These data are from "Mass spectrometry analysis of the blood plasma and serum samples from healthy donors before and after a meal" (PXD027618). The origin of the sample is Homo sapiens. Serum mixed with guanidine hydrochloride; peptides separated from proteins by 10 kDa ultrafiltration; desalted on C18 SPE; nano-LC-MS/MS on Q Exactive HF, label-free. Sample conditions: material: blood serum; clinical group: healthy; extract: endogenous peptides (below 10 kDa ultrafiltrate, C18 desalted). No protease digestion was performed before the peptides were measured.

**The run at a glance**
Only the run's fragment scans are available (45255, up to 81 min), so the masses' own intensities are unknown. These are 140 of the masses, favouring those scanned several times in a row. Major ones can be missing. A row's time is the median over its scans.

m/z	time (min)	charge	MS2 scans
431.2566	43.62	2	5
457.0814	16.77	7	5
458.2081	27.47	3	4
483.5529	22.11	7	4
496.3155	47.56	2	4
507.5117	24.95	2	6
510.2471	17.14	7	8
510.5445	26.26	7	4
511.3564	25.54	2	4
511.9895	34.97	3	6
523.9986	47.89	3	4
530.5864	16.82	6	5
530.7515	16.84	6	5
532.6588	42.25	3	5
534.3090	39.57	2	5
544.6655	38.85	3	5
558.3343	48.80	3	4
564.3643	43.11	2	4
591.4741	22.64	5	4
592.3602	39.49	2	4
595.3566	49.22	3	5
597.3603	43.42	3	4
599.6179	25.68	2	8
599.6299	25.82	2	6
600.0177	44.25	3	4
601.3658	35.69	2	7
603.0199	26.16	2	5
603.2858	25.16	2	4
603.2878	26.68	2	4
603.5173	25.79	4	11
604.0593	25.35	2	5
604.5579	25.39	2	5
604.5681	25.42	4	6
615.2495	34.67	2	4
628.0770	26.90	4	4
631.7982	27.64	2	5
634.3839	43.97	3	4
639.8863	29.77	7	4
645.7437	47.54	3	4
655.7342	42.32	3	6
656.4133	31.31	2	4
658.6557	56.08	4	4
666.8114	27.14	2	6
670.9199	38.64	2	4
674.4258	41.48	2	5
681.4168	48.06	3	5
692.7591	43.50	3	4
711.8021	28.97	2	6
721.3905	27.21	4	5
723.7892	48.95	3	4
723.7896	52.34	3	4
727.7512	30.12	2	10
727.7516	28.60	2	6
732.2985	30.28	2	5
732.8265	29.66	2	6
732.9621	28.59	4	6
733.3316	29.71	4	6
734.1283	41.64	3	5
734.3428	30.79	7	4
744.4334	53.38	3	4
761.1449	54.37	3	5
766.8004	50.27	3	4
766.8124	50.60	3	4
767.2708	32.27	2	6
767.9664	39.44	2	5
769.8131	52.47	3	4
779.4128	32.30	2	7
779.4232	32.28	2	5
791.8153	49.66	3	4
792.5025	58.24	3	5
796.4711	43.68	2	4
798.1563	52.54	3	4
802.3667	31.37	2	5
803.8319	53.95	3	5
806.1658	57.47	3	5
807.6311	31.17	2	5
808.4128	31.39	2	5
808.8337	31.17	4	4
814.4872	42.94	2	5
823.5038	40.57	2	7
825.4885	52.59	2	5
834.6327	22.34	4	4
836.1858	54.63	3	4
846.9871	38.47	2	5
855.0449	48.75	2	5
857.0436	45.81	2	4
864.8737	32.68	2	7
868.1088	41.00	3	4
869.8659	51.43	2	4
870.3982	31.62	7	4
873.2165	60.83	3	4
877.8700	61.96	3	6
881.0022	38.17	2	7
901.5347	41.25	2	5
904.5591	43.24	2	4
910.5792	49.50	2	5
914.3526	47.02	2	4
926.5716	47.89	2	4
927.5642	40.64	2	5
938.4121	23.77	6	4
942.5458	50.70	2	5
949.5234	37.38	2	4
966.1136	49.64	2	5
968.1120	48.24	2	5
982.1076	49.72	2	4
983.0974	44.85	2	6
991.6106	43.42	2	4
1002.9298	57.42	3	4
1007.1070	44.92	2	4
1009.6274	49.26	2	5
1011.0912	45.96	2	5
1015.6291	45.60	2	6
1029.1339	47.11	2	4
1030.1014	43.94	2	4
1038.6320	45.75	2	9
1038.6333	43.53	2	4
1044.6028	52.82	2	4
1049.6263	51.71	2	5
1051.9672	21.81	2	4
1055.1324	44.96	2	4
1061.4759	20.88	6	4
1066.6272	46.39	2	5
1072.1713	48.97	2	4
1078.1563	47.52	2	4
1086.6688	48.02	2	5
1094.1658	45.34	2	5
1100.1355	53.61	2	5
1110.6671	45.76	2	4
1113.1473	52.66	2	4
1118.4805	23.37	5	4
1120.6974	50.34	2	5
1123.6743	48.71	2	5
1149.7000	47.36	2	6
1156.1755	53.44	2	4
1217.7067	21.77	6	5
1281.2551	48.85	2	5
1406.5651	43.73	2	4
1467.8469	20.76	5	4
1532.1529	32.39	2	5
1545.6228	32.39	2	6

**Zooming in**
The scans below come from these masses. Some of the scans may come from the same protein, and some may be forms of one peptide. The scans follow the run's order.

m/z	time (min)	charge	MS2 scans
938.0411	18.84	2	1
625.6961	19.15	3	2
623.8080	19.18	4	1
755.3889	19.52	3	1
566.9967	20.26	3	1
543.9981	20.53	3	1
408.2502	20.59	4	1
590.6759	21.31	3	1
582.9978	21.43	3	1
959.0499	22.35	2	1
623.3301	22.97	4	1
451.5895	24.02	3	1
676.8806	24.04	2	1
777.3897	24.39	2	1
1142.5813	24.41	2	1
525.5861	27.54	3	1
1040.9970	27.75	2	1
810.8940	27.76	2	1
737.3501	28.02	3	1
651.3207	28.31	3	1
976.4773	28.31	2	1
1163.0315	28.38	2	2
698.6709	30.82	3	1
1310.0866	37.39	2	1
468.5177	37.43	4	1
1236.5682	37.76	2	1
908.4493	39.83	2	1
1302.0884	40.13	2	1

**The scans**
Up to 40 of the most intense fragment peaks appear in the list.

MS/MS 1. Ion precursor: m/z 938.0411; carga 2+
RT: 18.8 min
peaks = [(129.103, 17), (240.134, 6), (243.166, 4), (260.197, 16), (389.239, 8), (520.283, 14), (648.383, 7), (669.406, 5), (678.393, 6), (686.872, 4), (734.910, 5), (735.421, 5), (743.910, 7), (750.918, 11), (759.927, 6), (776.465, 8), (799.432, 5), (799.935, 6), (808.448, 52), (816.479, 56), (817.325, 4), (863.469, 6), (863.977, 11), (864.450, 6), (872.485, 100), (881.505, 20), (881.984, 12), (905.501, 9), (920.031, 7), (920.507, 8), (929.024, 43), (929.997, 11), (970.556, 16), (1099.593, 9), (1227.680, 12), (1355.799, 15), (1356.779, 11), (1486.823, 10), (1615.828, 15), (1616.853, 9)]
Fragment annotation: y2 +KL at 260.197, y3 +E at 389.239, y4 +M at 520.283, y5 +K at 648.383, y6 +K at 776.465, y7 +E at 905.501, y13 2+ at 816.479, b8 at 970.556, b9 +E at 1099.593, b10 +K at 1227.680, b11 +K at 1355.799, b11 2+ at 678.393, b12 +M at 1486.823, b12 2+ at 743.910, b13 +E at 1615.828, b13 2+ at 808.448, b14 2+ +K at 872.485, y2-NH3 at 243.166, b11-H2O 2+ at 669.406, b12-H2O 2+ at 734.910, b12-NH3 2+ at 735.421, b13-H2O 2+ at 799.432, b13-NH3 2+ at 799.935, b14-H2O 2+ at 863.469, b14-NH3 2+ at 863.977, prec-H2O 2+ at 929.024, b13 iso1 at 1616.853
Proposed sequence: KDKTLLRDEKKMEKL
Confidence: 99%
Alternatives: none close
From: Talin-1 (TLN1, Q9Y490)

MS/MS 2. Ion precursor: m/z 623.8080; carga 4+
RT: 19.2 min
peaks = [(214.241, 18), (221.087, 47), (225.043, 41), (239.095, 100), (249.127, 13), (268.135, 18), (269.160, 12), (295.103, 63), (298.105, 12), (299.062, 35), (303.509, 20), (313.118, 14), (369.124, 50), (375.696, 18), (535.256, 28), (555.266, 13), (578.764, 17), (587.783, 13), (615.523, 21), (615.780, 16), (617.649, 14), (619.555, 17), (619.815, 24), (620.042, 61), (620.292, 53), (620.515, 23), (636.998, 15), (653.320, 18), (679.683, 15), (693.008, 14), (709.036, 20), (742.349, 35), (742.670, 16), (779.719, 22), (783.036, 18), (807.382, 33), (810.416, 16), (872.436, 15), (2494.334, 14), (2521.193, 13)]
Fragment annotation: y2 +IH at 269.160, y4 +HE at 535.256, y4 2+ at 268.135, y6 2+ +SK at 375.696, y15 3+ at 636.998, y16 3+ +K at 679.683, b3 +[Gln->pyro-Glu]-QDA at 298.105, b11 2+ at 620.292, b14 2+ +KMD at 807.382, b17 3+ +ESK at 653.320, b20 3+ +HEI at 779.719, prec-NH3 4+ at 619.555, prec-NH3 4+ iso1 at 619.815
Proposed sequence: [Gln->pyro-Glu]-QDAASKAWRKNKMDESKHEIH
Confidence: 90%
Alternatives: none close
From: Talin-1 (TLN1, Q9Y490)

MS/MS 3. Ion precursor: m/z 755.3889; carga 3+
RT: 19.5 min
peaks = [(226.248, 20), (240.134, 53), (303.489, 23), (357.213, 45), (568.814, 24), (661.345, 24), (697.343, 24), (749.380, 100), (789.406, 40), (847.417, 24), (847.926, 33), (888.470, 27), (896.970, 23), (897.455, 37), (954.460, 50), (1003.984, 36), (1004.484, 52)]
Fragment annotation: y8 at 661.345, y9 +K at 789.406, y10 +V at 888.470, y12 2+ +FT at 568.814, y14 2+ +QE at 697.343, y17 2+ +GKD at 847.417, y18 2+ +V at 896.970, y19 2+ +D at 954.460, y20 2+ +V at 1003.984, b3 +EKV at 357.213, b2-H2O at 240.134, prec-H2O 3+ at 749.380, y17 2+ iso1 at 847.926, y20 2+ iso1 at 1004.484
Proposed sequence: EKVDVGKDQEFTVKSKGAGGQG
Confidence: 90%
Alternatives: none close
From: Filamin-A (FLNA, P21333)

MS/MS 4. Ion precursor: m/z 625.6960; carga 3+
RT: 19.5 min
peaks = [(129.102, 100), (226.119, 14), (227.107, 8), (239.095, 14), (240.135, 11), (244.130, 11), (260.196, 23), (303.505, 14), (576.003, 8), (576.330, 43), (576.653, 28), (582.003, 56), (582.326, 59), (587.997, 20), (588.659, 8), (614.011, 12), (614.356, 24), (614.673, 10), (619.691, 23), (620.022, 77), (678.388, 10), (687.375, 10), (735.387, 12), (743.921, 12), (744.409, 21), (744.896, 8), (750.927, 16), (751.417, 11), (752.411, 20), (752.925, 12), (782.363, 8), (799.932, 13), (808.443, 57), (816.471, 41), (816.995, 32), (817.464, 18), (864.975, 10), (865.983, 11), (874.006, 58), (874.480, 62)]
The same neutral mass as scan 1, at another charge. Recurring here: that scan's b11 2+, b12 2+, b13 2+, y2 and y13 2+.
Fragment annotation: y2 +KL at 260.196, y12 2+ at 752.411, y13 2+ +K at 816.471, y14 2+ +D at 874.006, b2 +KD at 244.130, b10 2+ at 614.356, b11 2+ +K at 678.388, b12 2+ +M at 743.921, b13 2+ +E at 808.443, y14-H2O 2+ at 864.975, b2-H2O at 226.119, b2-NH3 at 227.107, b12-NH3 2+ at 735.387, b13-NH3 2+ at 799.932, prec-H2O 3+ at 619.691, prec-NH3 3+ at 620.022, y12 2+ iso1 at 752.925
Proposed sequence: KDKTLLRDEKKMEKL
Confidence: 99%
Alternatives: none close
From: Talin-1 (TLN1, Q9Y490)

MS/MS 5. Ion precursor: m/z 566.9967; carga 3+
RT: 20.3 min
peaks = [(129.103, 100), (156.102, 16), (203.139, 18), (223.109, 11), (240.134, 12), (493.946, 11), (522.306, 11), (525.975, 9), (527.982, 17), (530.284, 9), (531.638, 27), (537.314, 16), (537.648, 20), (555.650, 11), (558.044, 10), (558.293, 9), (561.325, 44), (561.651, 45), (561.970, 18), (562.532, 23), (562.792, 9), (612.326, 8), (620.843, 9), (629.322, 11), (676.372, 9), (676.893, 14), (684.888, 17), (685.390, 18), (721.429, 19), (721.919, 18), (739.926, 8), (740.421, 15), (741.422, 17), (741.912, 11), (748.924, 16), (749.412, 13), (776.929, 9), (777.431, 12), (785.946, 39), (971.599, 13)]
Fragment annotation: y2 +LA at 203.139, y8 at 971.599, y12 2+ at 721.429, y13 2+ +E at 785.946, b5 at 629.322, b10 2+ at 620.843, b11 2+ +K at 684.888, b12 2+ +Q at 748.924, y13-H2O 2+ at 776.929, y13-NH3 2+ at 777.431, b2-H2O at 240.134, b10-NH3 2+ at 612.326, b11-NH3 2+ at 676.372, b12-H2O 2+ at 739.926, b12-NH3 2+ at 740.421, prec-NH3 3+ at 561.325, prec-NH3 3+ iso1 at 561.651, b11 2+ iso1 at 685.390, y12 2+ iso1 at 721.919
Proposed sequence: KEEELVKVREKQLA
Confidence: 99%
Alternatives: none close
From: Myosin-9 (MYH9, P35579)

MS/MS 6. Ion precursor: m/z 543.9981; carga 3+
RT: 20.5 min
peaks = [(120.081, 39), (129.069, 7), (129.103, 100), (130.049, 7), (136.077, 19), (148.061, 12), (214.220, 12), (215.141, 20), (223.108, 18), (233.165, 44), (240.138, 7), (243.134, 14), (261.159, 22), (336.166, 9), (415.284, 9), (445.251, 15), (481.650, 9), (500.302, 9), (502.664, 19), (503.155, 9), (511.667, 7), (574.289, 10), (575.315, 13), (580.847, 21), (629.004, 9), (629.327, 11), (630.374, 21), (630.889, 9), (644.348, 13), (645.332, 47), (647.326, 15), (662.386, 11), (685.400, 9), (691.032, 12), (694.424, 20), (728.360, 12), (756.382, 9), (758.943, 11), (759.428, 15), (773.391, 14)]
Fragment annotation: y1 +E at 148.061, y7 2+ at 415.284, y10 2+ +TTE at 580.847, y11 2+ +V at 630.374, y12 2+ +K at 694.424, y13 2+ +E at 758.943, b2 +LE at 243.134, b12 2+ at 685.400, y1-H2O at 130.049, y4-NH3 at 500.302, a2 at 215.141
Proposed sequence: LEKVTTEAKLKKLE
Confidence: 99%
Alternatives: none close
From: Myosin-9 (MYH9, P35579)

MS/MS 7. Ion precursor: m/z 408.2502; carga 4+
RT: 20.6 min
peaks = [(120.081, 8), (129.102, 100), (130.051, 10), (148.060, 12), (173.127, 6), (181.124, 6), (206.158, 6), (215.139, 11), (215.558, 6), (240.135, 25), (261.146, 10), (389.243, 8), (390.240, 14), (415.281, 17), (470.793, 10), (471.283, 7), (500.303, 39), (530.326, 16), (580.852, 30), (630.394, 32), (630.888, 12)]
Same neutral mass as scan 6, in a different charge state and at about the same time. Recurring here: that scan's y1, y7 2+ and y10 2+.
Fragment annotation: y1 +E at 148.060, y2 +L at 261.146, y3 +K at 389.243, y7 2+ at 415.281, y9 2+ +TE at 530.326, y10 2+ +T at 580.852, y1-H2O at 130.051, y8-H2O 2+ at 470.793, y8-NH3 2+ at 471.283, a2 at 215.139
Proposed sequence: LEKVTTEAKLKKLE
Confidence: 99%
Alternatives: none close
From: Myosin-9 (MYH9, P35579)

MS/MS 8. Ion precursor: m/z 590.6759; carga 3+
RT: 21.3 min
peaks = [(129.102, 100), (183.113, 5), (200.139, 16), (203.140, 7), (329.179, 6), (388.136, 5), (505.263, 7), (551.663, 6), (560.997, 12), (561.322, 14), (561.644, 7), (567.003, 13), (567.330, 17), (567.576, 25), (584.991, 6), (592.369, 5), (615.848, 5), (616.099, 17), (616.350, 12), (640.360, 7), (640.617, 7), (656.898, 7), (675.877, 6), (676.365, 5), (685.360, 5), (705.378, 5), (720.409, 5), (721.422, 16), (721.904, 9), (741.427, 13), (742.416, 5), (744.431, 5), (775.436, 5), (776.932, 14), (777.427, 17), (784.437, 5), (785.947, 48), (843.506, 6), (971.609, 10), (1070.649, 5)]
Against scan 5, the neutral mass is about 71.04 Da heavier. Shared peaks include scan 5's y2, y8, y12 2+ and y13 2+. Moved by the same mass, divided by the ion's charge: that scan's b11 2+ to 720.409 (b12 2+ here), b12 2+ to 784.437 (b13 2+ here).
Fragment annotation: y2 +LA at 203.140, y6 at 744.431, y7 +V at 843.506, y8 +K at 971.609, y9 +V at 1070.649, y10 2+ +L at 592.369, y11 2+ +E at 656.898, y12 2+ +E at 721.422, y13 2+ +E at 785.947, b2 +AK at 200.139, b3 +E at 329.179, b12 2+ at 720.409, b13 2+ +Q at 784.437, y13-H2O 2+ at 776.932, y13-NH3 2+ at 777.427, b2-NH3 at 183.113, b9-NH3 2+ at 505.263, b13-H2O 2+ at 775.436, prec-NH3 3+ at 584.991, int(EEE) at 388.136
Proposed sequence: AKEEELVKVREKQLA
Confidence: 99%
Alternatives: none close
From: Myosin-9 (MYH9, P35579)

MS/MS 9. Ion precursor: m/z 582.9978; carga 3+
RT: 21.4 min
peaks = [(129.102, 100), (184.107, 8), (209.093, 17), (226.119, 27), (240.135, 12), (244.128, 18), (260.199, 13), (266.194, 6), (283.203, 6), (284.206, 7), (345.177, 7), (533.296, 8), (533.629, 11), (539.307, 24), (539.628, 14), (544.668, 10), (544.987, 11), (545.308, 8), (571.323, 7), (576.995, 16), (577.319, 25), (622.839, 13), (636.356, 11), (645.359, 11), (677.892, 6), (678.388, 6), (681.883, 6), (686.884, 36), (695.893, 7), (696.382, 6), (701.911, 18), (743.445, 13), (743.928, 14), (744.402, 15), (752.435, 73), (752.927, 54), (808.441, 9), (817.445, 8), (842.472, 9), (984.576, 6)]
Compared with scan 4, the neutral mass is about 128.09 Da lighter. Recurring here: that scan's y2. Moved by the same mass, divided by the ion's charge: that scan's b13 2+ to 744.402 (b12 2+ here), y13 2+ to 752.435 (y12 2+ here).
Fragment annotation: y2 +KL at 260.199, y10 2+ at 645.359, y11 2+ +L at 701.911, y12 2+ +T at 752.435, b2 +DK at 244.128, b3 +T at 345.177, b7 at 842.472, b12 2+ at 744.402, b13 2+ +K at 808.441, y10-H2O 2+ at 636.356, y12-H2O 2+ at 743.445, y12-NH3 2+ at 743.928, b2-H2O at 226.119, prec-H2O 3+ at 576.995, prec-NH3 3+ at 577.319, y12 2+ iso1 at 752.927
Proposed sequence: DKTLLRDEKKMEKL
Confidence: 99%
Alternatives: none close
From: Talin-1 (TLN1, Q9Y490)

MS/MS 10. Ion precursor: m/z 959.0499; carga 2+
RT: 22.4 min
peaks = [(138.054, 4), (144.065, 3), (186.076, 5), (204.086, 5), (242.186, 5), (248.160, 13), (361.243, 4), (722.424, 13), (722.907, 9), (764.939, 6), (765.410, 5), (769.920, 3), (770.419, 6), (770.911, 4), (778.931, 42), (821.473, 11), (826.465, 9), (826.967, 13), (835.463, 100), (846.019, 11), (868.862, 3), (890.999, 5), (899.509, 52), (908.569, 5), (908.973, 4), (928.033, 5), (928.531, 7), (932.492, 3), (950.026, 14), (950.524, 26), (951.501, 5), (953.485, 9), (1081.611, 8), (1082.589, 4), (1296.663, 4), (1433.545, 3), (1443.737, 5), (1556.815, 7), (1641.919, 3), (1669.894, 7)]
Fragment annotation: y2 +KT at 248.160, y3 +I at 361.243, y15 2+ at 846.019, b9 at 953.485, b10 +K at 1081.611, b12 +SQ at 1296.663, b13 +F at 1443.737, b14 +L at 1556.815, b14 2+ at 778.931, b15 +I at 1669.894, b15 2+ at 835.463, b16 2+ +K at 899.509, b14-H2O 2+ at 769.920, b14-NH3 2+ at 770.419, b15-H2O 2+ at 826.465, b15-NH3 2+ at 826.967, b16-NH3 2+ at 890.999, a15 at 1641.919, prec-H2O 2+ at 950.026, prec-NH3 2+ at 950.524, int(LK) at 242.186, b14-NH3 2+ iso1 at 770.911
Proposed sequence: [Gln->pyro-Glu]-QDGGKSRLKKSQFLIKT
Confidence: 99%
Alternatives: none close
From: Coagulation factor V (F5, P12259)

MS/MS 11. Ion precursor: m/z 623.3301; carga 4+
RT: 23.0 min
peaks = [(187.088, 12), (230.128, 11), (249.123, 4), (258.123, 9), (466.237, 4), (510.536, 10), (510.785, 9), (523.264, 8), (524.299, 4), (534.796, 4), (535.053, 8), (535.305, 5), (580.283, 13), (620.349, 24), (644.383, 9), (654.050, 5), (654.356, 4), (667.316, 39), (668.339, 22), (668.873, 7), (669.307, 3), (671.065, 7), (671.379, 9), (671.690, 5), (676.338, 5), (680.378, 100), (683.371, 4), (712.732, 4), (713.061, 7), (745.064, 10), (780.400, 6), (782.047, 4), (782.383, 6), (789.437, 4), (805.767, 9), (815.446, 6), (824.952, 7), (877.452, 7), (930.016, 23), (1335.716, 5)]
Fragment annotation: y5 at 644.383, y12 at 1335.716, y14 2+ +NK at 789.437, y15 2+ +A at 824.952, y17 2+ +PL at 930.016, y17 3+ at 620.349, y21 3+ at 745.064, b2 +AW at 258.123, a2 at 230.128
Proposed sequence: AWGESTPLANKPGKQSGHPKFPR
Confidence: 90%
Alternatives: none close
From: Coagulation factor V (F5, P12259)

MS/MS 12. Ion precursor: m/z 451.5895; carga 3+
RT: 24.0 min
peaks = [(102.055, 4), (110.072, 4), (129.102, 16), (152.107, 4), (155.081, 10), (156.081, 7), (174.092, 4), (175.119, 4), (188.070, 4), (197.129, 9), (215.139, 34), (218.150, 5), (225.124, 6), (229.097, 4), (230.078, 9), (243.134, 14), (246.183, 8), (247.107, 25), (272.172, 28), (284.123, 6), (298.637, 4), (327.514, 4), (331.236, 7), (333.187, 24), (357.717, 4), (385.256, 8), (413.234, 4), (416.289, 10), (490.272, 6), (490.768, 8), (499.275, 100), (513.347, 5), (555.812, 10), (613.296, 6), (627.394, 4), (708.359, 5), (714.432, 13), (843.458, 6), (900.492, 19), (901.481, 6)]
Fragment annotation: y1 +R at 175.119, y2 +P at 272.172, y3 +I at 385.256, y4 +K at 513.347, y5 +N at 627.394, y6 +S at 714.432, y6 2+ at 357.717, y7 +E at 843.458, y8 +G at 900.492, y9 2+ +P at 499.275, y9 3+ at 333.187, y10 2+ +L at 555.812, b2 +EL at 243.134, y7-H2O 2+ at 413.234, y9-H2O 2+ at 490.272, y9-NH3 2+ at 490.768, b2-H2O at 225.124, b7-H2O at 708.359, a1 at 102.055, a2 at 215.139, int(PG) at 155.081, int(PGE) at 284.123, int(PGESNK) at 613.296, y8 iso1 at 901.481
Proposed sequence: ELLPGESNKIPR
Confidence: 99%
Alternatives: none close
From: Serglycin (SRGN, P10124)

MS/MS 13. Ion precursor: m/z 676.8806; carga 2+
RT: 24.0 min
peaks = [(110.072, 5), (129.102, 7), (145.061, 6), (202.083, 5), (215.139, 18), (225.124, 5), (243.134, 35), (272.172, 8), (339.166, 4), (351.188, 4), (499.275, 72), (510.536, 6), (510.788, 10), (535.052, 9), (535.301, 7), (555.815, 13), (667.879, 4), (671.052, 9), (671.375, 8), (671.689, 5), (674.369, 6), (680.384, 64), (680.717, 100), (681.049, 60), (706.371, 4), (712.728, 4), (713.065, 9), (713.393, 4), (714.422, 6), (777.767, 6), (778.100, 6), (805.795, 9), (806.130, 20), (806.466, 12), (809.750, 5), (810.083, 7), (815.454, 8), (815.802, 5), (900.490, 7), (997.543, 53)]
The same neutral mass as scan 12, in a different charge state and at about the same time. Recurring here: scan 12's b2, y2, y6, y8, y9 2+ and y10 2+.
Fragment annotation: y2 +PR at 272.172, y6 at 714.422, y8 +GE at 900.490, y9 +P at 997.543, y9 2+ at 499.275, y10 2+ +L at 555.815, b2 +EL at 243.134, b2-H2O at 225.124, a2 at 215.139, prec-H2O 2+ at 667.879
Proposed sequence: ELLPGESNKIPR
Confidence: 90%
Alternatives: none close
From: Serglycin (SRGN, P10124)

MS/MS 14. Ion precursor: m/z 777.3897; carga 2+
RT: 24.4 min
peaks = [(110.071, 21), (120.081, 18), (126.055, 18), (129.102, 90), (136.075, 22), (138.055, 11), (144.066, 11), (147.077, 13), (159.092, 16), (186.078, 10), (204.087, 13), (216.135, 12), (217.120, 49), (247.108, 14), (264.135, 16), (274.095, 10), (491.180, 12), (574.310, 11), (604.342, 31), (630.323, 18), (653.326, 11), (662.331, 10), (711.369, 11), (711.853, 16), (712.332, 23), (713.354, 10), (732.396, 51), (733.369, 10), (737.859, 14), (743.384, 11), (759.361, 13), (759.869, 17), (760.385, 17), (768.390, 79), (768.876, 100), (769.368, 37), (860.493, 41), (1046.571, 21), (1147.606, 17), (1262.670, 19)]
Fragment annotation: y5 at 604.342, y6 +Q at 732.396, y7 +K at 860.493, y8 +W at 1046.571, y9 +T at 1147.606, y9 2+ at 574.310, y10 +D at 1262.670, y11 2+ +Y at 713.354, b11 2+ at 711.853, b4-NH3 at 491.180, a2 at 264.135, prec-H2O 2+ at 768.390, prec-NH3 2+ at 768.876, imm Y at 136.075, imm W at 159.092, prec-NH3 2+ iso1 at 769.368
Proposed sequence: QYDTWKQSTQRL
Confidence: 99%
Alternatives: none close
From: Insulin-like growth factor 2 (IGF2, P01344)

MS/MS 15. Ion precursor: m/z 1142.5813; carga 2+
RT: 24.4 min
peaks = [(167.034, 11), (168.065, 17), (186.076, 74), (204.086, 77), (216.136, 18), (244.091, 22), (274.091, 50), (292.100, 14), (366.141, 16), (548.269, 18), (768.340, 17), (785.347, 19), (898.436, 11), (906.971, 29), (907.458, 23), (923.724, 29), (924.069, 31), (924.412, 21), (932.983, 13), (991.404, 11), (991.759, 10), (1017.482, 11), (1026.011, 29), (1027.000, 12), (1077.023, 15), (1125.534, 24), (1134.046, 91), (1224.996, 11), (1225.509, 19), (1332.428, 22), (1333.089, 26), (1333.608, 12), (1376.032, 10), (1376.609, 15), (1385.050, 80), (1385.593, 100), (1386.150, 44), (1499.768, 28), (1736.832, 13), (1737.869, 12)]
Fragment annotation: y5 at 548.269, y13 at 1499.768, y16 2+ +AQN at 906.971, b2 +NE at 244.091, b7 at 785.347, b15 at 1736.832, b16 2+ +K at 932.983, b18 2+ +AD at 1026.011, y16-NH3 2+ at 898.436, y19-NH3 2+ at 1077.023, b7-NH3 at 768.340, b18-NH3 2+ at 1017.482, prec-NH3 2+ at 1134.046, y16 2+ iso1 at 907.458
Proposed sequence: NEIDAQNPQIKRITDKADTN
Confidence: 90%
Alternatives: none close
From: Synaptosomal-associated protein 23 (SNAP23, O00161)

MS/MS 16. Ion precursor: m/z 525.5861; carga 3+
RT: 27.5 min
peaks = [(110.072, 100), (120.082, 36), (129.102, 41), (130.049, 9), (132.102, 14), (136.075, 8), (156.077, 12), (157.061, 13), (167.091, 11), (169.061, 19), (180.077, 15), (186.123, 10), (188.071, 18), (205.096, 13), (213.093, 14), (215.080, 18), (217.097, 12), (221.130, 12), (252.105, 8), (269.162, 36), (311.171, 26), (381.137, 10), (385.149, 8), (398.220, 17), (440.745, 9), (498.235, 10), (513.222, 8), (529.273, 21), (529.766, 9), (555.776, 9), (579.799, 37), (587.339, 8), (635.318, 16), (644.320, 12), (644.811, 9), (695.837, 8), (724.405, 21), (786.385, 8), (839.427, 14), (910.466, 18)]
Fragment annotation: y1 +L at 132.102, y5 at 587.339, y6 +H at 724.405, y7 +D at 839.427, y8 +A at 910.466, y9 2+ +F at 529.273, y10 2+ +T at 579.799, y11 2+ +E at 644.320, y11-H2O 2+ at 635.318, b2-H2O at 169.061, imm H at 110.072, imm F at 120.082, y9 2+ iso1 at 529.766, y11 2+ iso1 at 644.811
Proposed sequence: EGTETFADHREGIL
Confidence: 99%
Alternatives: none close
From: Talin-1 (TLN1, Q9Y490)

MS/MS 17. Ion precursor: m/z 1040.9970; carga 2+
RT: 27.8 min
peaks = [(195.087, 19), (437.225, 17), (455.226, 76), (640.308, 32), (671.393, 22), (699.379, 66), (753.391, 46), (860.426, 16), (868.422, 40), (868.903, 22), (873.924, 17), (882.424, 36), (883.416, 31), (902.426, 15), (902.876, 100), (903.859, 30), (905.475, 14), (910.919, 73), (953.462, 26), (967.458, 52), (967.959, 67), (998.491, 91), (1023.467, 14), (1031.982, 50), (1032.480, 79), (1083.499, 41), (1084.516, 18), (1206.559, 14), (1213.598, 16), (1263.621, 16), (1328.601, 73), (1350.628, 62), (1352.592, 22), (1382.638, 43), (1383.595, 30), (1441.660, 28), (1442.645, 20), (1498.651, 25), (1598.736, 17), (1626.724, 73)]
Fragment annotation: y4 at 455.226, y6 +GQ at 640.308, y7 +L at 753.391, y8 +D at 868.422, y10 +SQ at 1083.499, y13 +PSD at 1382.638, y16 2+ +RNL at 883.416, b6 at 699.379, b9 +PSD at 998.491, b11 +SQ at 1213.598, b12 +D at 1328.601, b13 +L at 1441.660, b15 +GQ at 1626.724, b16 2+ +H at 882.424, b17 2+ +G at 910.919, b18 2+ +L at 967.458, y4-H2O at 437.225, b16-NH3 2+ at 873.924, b17-NH3 2+ at 902.426, a6 at 671.393, prec-H2O 2+ at 1031.982, prec-NH3 2+ at 1032.480, int(HG) at 195.087, b18 2+ iso1 at 967.959, y10 iso1 at 1084.516, b13 iso1 at 1442.645
Proposed sequence: SLDRNLPSDSQDLGQHGLE
Confidence: 99%
Alternatives: none close
From: Serglycin (SRGN, P10124)

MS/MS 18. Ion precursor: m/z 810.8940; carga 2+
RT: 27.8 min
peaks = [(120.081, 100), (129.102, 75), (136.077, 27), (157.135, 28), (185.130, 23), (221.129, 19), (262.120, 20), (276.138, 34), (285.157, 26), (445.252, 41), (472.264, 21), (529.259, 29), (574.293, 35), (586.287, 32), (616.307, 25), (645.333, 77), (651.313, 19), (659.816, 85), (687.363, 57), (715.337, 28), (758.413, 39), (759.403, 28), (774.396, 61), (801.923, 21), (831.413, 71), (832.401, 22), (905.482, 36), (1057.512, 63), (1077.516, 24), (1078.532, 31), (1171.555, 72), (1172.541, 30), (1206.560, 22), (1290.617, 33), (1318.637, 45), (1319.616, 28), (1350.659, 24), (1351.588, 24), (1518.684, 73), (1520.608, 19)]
Fragment annotation: b2 +AI at 185.130, b4 +MR at 472.264, b7 +SGA at 687.363, b8 +S at 774.396, b9 +G at 831.413, b11 +PE at 1057.512, b11 2+ at 529.259, b12 +N at 1171.555, b12 2+ at 586.287, b13 +F at 1318.637, b13 2+ at 659.816, y3-H2O at 285.157, b13-NH3 2+ at 651.313, b14-NH3 2+ at 715.337, a2 at 157.135, a13 at 1290.617, int(NF) at 262.120, int(FQ) at 276.138, imm F at 120.081, b12 iso1 at 1172.541
Proposed sequence: AIMRSGASGPENFQVG
Confidence: 99%
Alternatives: none close
From: Talin-1 (TLN1, Q9Y490)

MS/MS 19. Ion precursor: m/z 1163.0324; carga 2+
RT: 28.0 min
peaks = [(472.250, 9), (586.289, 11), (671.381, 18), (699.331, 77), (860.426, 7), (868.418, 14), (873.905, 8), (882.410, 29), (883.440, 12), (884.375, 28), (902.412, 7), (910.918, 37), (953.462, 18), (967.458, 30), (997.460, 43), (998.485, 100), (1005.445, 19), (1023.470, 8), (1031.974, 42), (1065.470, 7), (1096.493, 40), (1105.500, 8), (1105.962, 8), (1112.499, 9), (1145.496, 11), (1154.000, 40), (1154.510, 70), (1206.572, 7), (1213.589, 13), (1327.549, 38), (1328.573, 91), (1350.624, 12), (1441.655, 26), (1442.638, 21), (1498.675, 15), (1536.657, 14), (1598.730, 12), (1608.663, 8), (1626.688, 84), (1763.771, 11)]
Compared with scan 17, this peptide measures about 244.07 Da heavier. Recurring here: scan 17's b9, b11, b12, b13, b16 2+, b17 2+ and b18 2+. Shifted by that mass: scan 17's y6 to 884.375 (y8 here), y7 to 997.460 (y9 here), y8 to 1112.499 (y10 here), y10 to 1327.549 (y12 here), y13 to 1626.688 (y15 here).
Fragment annotation: y8 at 884.375, y9 +L at 997.460, y10 +D at 1112.499, y12 +SQ at 1327.549, y13 +D at 1442.638, y15 +PS at 1626.688, y18 2+ +RNL at 1005.445, b4 at 472.250, b5 +N at 586.289, b8 +LPS at 883.440, b9 +D at 998.485, b11 +SQ at 1213.589, b12 +D at 1328.573, b13 +L at 1441.655, b14 +G at 1498.675, b16 +QH at 1763.771, b16 2+ at 882.410, b17 2+ +G at 910.918, b18 2+ +L at 967.458, b19 2+ +E at 1031.974, b20 2+ +E at 1096.493, y15-H2O at 1608.663, b16-NH3 2+ at 873.905, b17-NH3 2+ at 902.412, b19-NH3 2+ at 1023.470, prec-H2O 2+ at 1154.000, prec-NH3 2+ at 1154.510
Proposed sequence: SLDRNLPSDSQDLGQHGLEED
Confidence: 99%
Alternatives: none close
From: Serglycin (SRGN, P10124)

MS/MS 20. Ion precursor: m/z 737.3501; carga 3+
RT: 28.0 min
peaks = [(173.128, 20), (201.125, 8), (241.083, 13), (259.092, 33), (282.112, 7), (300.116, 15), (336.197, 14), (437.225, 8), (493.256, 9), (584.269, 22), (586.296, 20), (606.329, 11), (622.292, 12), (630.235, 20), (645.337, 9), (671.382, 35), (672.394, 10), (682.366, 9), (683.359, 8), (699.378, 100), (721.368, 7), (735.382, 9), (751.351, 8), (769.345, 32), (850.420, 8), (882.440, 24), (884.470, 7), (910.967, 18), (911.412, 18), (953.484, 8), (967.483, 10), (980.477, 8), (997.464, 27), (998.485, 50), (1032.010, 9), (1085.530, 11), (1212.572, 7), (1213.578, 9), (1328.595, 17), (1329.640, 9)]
Against scan 19, this peptide measures about 115.02 Da lighter. The peaks in common include that scan's b5, b9, b11 and b12. Moved by the same mass: scan 19's y8 to 769.345 (y7 here), y9 to 882.440 (y8 here), y10 to 997.464 (y9 here).
Fragment annotation: y5 at 584.269, y7 +GQ at 769.345, y8 +L at 882.440, y9 +D at 997.464, y11 +SQ at 1212.572, b2 +SL at 201.125, b5 +DRN at 586.296, b6 +L at 699.378, b9 +PSD at 998.485, b10 +S at 1085.530, b11 +Q at 1213.578, b12 +D at 1328.595, b13 2+ +L at 721.368, b17 2+ at 910.967, b18 2+ +L at 967.483, b19 2+ +E at 1032.010, y2-H2O at 259.092, y7-H2O at 751.351, b6-NH3 at 682.366, b9-H2O at 980.477, a2 at 173.128, a6 at 671.382, int(PSD-H2O) at 282.112, int(PSD) at 300.116, int(PSDSQD) at 630.235, a6 iso1 at 672.394, b6-NH3 iso1 at 683.359
Proposed sequence: SLDRNLPSDSQDLGQHGLEE
Confidence: 99%
Alternatives: none close
From: Serglycin (SRGN, P10124)

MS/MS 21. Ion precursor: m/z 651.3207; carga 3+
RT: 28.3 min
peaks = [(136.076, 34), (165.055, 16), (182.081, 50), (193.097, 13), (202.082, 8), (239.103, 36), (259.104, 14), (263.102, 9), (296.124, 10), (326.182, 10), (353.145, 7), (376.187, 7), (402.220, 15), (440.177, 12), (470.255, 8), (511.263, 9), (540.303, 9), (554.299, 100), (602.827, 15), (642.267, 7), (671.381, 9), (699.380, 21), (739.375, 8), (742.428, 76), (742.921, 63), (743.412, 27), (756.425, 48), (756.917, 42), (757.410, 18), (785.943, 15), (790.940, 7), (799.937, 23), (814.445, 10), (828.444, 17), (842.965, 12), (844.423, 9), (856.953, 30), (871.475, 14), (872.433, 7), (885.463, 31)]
Against scan 17, this peptide measures about 129.04 Da lighter. Recurring here: that scan's b6. Shifted by that mass: scan 17's y4 to 326.182 (y3 here), y6 to 511.263 (y5 here), y8 to 739.375 (y7 here).
Fragment annotation: y3 +HGL at 326.182, y5 +GQ at 511.263, y7 +DL at 739.375, b6 at 699.380, a6 at 671.381
Proposed sequence: SLDRNLPSDSQDLGQHGL
Confidence: 60%
Alternatives: something unlisted (40%)
From: Serglycin (SRGN, P10124), if the peptide is right
Probable second peptide in the scan: REEAPSLRPAPPPISGGGY [z=3] - y1 at 182.081, y2 at 239.103, y3 at 296.124, y4 at 353.145, y5 at 440.177, y9 at 844.423

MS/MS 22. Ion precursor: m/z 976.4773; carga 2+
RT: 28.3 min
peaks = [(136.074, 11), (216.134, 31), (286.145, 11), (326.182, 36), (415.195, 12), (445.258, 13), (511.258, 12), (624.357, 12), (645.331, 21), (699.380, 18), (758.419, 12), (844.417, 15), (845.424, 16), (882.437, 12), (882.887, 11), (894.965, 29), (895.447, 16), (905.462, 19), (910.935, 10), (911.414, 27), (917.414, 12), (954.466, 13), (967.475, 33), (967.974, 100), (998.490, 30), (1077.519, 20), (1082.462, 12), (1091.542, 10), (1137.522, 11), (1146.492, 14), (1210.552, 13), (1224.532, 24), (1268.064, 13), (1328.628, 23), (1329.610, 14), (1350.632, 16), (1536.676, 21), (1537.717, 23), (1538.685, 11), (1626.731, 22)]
Against scan 17, the neutral mass is about 129.04 Da lighter. Shared peaks include scan 17's b6, b9, b12, b15, b16 2+ and b17 2+. Shifted by that mass: that scan's y4 to 326.182 (y3 here), y6 to 511.258 (y5 here), y7 to 624.357 (y6 here), y10 to 954.466 (y9 here).
Fragment annotation: y3 +HGL at 326.182, y5 +GQ at 511.258, y6 +L at 624.357, y9 +SQD at 954.466, b6 at 699.380, b9 +PSD at 998.490, b12 +SQD at 1328.628, b15 +LGQ at 1626.731, b16 2+ +H at 882.437, b17 2+ +G at 910.935, prec-H2O 2+ at 967.475, prec-NH3 2+ at 967.974, int(DLG) at 286.145, b12 iso1 at 1329.610
Proposed sequence: SLDRNLPSDSQDLGQHGL
Confidence: 90%
Alternatives: none close
From: Serglycin (SRGN, P10124)

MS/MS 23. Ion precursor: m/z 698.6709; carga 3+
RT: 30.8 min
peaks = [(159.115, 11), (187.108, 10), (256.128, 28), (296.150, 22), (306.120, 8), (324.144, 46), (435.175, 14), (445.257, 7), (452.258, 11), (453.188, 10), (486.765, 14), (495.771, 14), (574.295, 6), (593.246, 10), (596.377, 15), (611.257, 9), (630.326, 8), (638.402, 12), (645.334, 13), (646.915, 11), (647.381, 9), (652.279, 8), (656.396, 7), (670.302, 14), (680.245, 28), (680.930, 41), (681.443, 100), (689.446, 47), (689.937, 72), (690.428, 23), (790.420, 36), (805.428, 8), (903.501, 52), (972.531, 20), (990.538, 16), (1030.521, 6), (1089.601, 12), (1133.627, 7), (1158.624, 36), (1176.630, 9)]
Fragment annotation: y5 at 645.334, y10 at 1158.624, a3 at 324.144
Proposed sequence: YTSPQLDMSCPLLQQNKQ
Confidence: 60%
Alternatives: something unlisted (40%)
From: Nuclear pore membrane glycoprotein 210 (NUP210, Q8TEM1), if the peptide is right

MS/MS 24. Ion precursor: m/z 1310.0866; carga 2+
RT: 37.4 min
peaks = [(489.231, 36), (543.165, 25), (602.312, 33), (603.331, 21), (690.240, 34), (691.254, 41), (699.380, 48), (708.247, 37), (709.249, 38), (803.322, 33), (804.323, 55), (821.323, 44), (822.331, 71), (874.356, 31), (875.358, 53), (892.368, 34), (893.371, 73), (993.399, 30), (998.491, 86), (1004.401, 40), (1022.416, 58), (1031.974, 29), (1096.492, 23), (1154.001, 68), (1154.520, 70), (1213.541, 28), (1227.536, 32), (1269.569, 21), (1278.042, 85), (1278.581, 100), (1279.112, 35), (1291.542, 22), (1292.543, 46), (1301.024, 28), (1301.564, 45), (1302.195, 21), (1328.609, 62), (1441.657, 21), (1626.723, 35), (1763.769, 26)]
Compared with scan 19, the neutral mass is about 294.11 Da heavier. Recurring here: scan 19's b9, b13, b16, b19 2+ and b20 2+. Shifted by that mass: scan 19's y9 to 1291.542 (y11 here).
Fragment annotation: y8 at 993.399, y11 +LGQ at 1291.542, b6 at 699.380, b9 +PSD at 998.491, b11 +SQ at 1213.541, b12 +D at 1328.609, b13 +L at 1441.657, b15 +GQ at 1626.723, b16 +H at 1763.769, b19 2+ +GLE at 1031.974, b20 2+ +E at 1096.492, b21 2+ +D at 1154.001, b22 2+ +F at 1227.536, prec-H2O 2+ at 1301.024, prec-NH3 2+ at 1301.564, b21 2+ iso1 at 1154.520
Proposed sequence: SLDRNLPSDSQDLGQHGLEEDFM[Oxidation]
Confidence: 99%
Alternatives: none close
From: Serglycin (SRGN, P10124)

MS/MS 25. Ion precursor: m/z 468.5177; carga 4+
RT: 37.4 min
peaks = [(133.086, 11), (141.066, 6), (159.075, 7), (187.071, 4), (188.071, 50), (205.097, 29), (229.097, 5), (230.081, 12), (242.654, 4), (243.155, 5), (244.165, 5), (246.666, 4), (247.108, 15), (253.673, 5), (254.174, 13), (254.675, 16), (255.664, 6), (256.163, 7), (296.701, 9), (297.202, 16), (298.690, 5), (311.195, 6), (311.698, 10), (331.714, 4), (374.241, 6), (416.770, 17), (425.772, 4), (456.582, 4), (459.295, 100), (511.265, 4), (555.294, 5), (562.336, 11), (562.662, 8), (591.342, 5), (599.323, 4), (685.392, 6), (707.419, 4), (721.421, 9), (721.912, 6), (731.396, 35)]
Fragment annotation: y2 +PK at 244.165, y14 3+ at 562.336, b2 +GE at 187.071, b12 3+ at 456.582, a2 at 159.075, y14 3+ iso1 at 562.662
Proposed sequence: GESNKIPRLRTDLFPK
Confidence: 60%
Alternatives: something unlisted (40%)
From: Serglycin (SRGN, P10124), if the peptide is right

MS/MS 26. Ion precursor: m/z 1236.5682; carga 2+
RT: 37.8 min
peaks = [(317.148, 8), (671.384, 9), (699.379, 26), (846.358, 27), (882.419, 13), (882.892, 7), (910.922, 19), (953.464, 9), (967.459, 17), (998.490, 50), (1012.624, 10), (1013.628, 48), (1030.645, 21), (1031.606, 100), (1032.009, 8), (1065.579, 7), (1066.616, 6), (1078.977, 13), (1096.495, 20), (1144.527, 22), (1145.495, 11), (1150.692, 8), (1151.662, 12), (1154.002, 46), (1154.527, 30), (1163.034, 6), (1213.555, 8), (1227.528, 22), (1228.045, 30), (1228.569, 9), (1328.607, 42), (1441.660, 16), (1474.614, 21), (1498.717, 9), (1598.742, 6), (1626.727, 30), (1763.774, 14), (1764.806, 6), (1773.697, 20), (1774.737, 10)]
Against scan 19, the neutral mass is about 147.07 Da heavier. Shared peaks include scan 19's b9, b13, b16, b16 2+, b17 2+, b18 2+ and b20 2+. Moved by the same mass, divided by the ion's charge: that scan's y9 to 1144.527 (y10 here), y12 to 1474.614 (y13 here), y18 2+ to 1078.977 (y19 2+ here).
Fragment annotation: y7 at 846.358, y10 +LGQ at 1144.527, y13 +SQD at 1474.614, y16 +PSD at 1773.697, y19 2+ +RNL at 1078.977, b6 at 699.379, b9 +PSD at 998.490, b11 +SQ at 1213.555, b12 +D at 1328.607, b13 +L at 1441.660, b14 +G at 1498.717, b15 +Q at 1626.727, b16 +H at 1763.774, b16 2+ at 882.419, b17 2+ +G at 910.922, b18 2+ +L at 967.459, b19 2+ +E at 1032.009, b20 2+ +E at 1096.495, b21 2+ +D at 1154.002, b21-NH3 2+ at 1145.495, a6 at 671.384, a15 at 1598.742, prec-H2O 2+ at 1227.528, prec-NH3 2+ at 1228.045, b16 iso1 at 1764.806
Proposed sequence: SLDRNLPSDSQDLGQHGLEEDF
Confidence: 99%
Alternatives: none close
From: Serglycin (SRGN, P10124)

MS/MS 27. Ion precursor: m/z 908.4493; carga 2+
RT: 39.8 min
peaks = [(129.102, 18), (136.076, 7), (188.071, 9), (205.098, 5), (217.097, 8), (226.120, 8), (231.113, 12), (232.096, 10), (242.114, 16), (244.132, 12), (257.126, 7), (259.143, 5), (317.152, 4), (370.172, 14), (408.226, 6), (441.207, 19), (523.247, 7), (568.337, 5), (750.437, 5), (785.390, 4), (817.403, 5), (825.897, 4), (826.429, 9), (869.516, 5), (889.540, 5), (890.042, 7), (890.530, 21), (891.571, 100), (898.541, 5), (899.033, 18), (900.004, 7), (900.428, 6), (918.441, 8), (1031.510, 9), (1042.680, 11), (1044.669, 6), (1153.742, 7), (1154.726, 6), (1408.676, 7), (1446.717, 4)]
Fragment annotation: y3 +KNF at 408.226, y4 +D at 523.247, y6 +YV at 785.390, y12 at 1446.717, b2 +[Acetyl]-AQ at 242.114, b3 +Q at 370.172, b4 +A at 441.207, b8 at 918.441, b9 +L at 1031.510, b12 +YVD at 1408.676, b14 2+ +KN at 825.897, b8-H2O at 900.428, b14-NH3 2+ at 817.403, imm Y at 136.076
Proposed sequence: [Acetyl]-AQQAADKYLYVDKNF
Confidence: 99%
Alternatives: none close
From: Myosin-9 (MYH9, P35579)

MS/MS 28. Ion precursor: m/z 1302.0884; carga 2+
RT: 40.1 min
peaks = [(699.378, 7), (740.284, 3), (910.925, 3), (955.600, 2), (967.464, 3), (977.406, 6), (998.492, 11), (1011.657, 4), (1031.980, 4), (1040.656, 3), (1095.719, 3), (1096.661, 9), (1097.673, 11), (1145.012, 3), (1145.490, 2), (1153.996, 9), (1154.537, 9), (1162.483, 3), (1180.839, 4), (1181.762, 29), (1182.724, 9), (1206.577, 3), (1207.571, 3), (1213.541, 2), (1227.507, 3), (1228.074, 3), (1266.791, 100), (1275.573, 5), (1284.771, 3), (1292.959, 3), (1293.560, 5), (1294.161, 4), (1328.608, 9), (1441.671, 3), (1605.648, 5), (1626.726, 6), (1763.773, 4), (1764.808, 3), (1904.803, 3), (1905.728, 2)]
Compared with scan 24, the neutral mass is about 16.00 Da lighter. The peaks in common include that scan's b9, b11, b12, b13, b15, b16, b19 2+ and b21 2+. Moved by the same mass: that scan's y8 to 977.406, y11 to 1275.573.
Fragment annotation: y8 at 977.406, y10 +GQ at 1162.483, y11 +L at 1275.573, y14 +SQD at 1605.648, y17 +PSD at 1904.803, b6 at 699.378, b9 +PSD at 998.492, b11 +SQ at 1213.541, b12 +D at 1328.608, b13 +L at 1441.671, b15 +GQ at 1626.726, b16 +H at 1763.773, b17 2+ +G at 910.925, b18 2+ +L at 967.464, b19 2+ +E at 1031.980, b21 2+ +ED at 1153.996, b22 2+ +F at 1227.507, y10-NH3 at 1145.490, b21-H2O 2+ at 1145.012, prec-NH3 2+ at 1293.560
Proposed sequence: SLDRNLPSDSQDLGQHGLEEDFM
Confidence: 99%
Alternatives: none close
From: Serglycin (SRGN, P10124)

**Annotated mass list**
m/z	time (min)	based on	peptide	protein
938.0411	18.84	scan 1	KDKTLLRDEKKMEKL	TLN1
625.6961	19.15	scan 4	KDKTLLRDEKKMEKL	TLN1
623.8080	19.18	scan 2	[Gln->pyro-Glu]-QDAASKAWRKNKMDESKHEIH	TLN1
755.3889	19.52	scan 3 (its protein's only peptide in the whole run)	EKVDVGKDQEFTVKSKGAGGQG	FLNA (rests on one peptide)
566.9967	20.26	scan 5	KEEELVKVREKQLA	MYH9
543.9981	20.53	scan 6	LEKVTTEAKLKKLE	MYH9
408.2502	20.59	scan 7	LEKVTTEAKLKKLE	MYH9
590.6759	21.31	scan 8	AKEEELVKVREKQLA	MYH9
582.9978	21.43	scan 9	DKTLLRDEKKMEKL	TLN1
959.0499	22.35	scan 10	[Gln->pyro-Glu]-QDGGKSRLKKSQFLIKT	F5
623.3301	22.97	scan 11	AWGESTPLANKPGKQSGHPKFPR	F5
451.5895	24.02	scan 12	ELLPGESNKIPR	SRGN
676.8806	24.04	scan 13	ELLPGESNKIPR	SRGN
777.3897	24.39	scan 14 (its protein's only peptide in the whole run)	QYDTWKQSTQRL	IGF2 (rests on one peptide)
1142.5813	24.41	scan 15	NEIDAQNPQIKRITDKADTN	SNAP23
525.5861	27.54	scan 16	EGTETFADHREGIL	TLN1
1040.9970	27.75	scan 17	SLDRNLPSDSQDLGQHGLE	SRGN
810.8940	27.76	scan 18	AIMRSGASGPENFQVG	TLN1
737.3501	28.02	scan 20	SLDRNLPSDSQDLGQHGLEE	SRGN
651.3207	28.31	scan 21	SLDRNLPSDSQDLGQHGL (uncertain)	SRGN, if the peptide is right
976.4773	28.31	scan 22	SLDRNLPSDSQDLGQHGL	SRGN
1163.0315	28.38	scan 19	SLDRNLPSDSQDLGQHGLEED	SRGN
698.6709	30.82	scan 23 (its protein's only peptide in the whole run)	YTSPQLDMSCPLLQQNKQ (uncertain)	NUP210, if the peptide is right (rests on one peptide)
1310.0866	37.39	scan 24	SLDRNLPSDSQDLGQHGLEEDFM[Oxidation]	SRGN
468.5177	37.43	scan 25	GESNKIPRLRTDLFPK (uncertain)	SRGN, if the peptide is right
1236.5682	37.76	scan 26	SLDRNLPSDSQDLGQHGLEEDF	SRGN
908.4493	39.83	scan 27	[Acetyl]-AQQAADKYLYVDKNF	MYH9
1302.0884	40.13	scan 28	SLDRNLPSDSQDLGQHGLEEDFM	SRGN

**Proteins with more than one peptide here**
- Scans 1, 2, 4, 9, 16 and 18: 5 peptides of Talin-1 (TLN1, Q9Y490). These scans cover residues 147-161, 451-466, 524-544 and 2007-2020 of its 2541 residues.
- Scans 5, 6, 7, 8 and 27: 4 peptides of Myosin-9 (MYH9, P35579). These scans cover residues 2-16, 849-863 and 964-977 of its 1960 residues.
- Scans 10 and 11: 2 peptides of Coagulation factor V (F5, P12259). These scans cover residues 981-1003 and 1013-1029 of its 2224 residues.
- Scans 12, 13, 17, 19, 20, 22, 24, 26 and 28: 7 peptides of Serglycin (SRGN, P10124). These scans cover residues 58-69 and 135-157 of its 158 residues. Scans 21 and 25 may belong here too.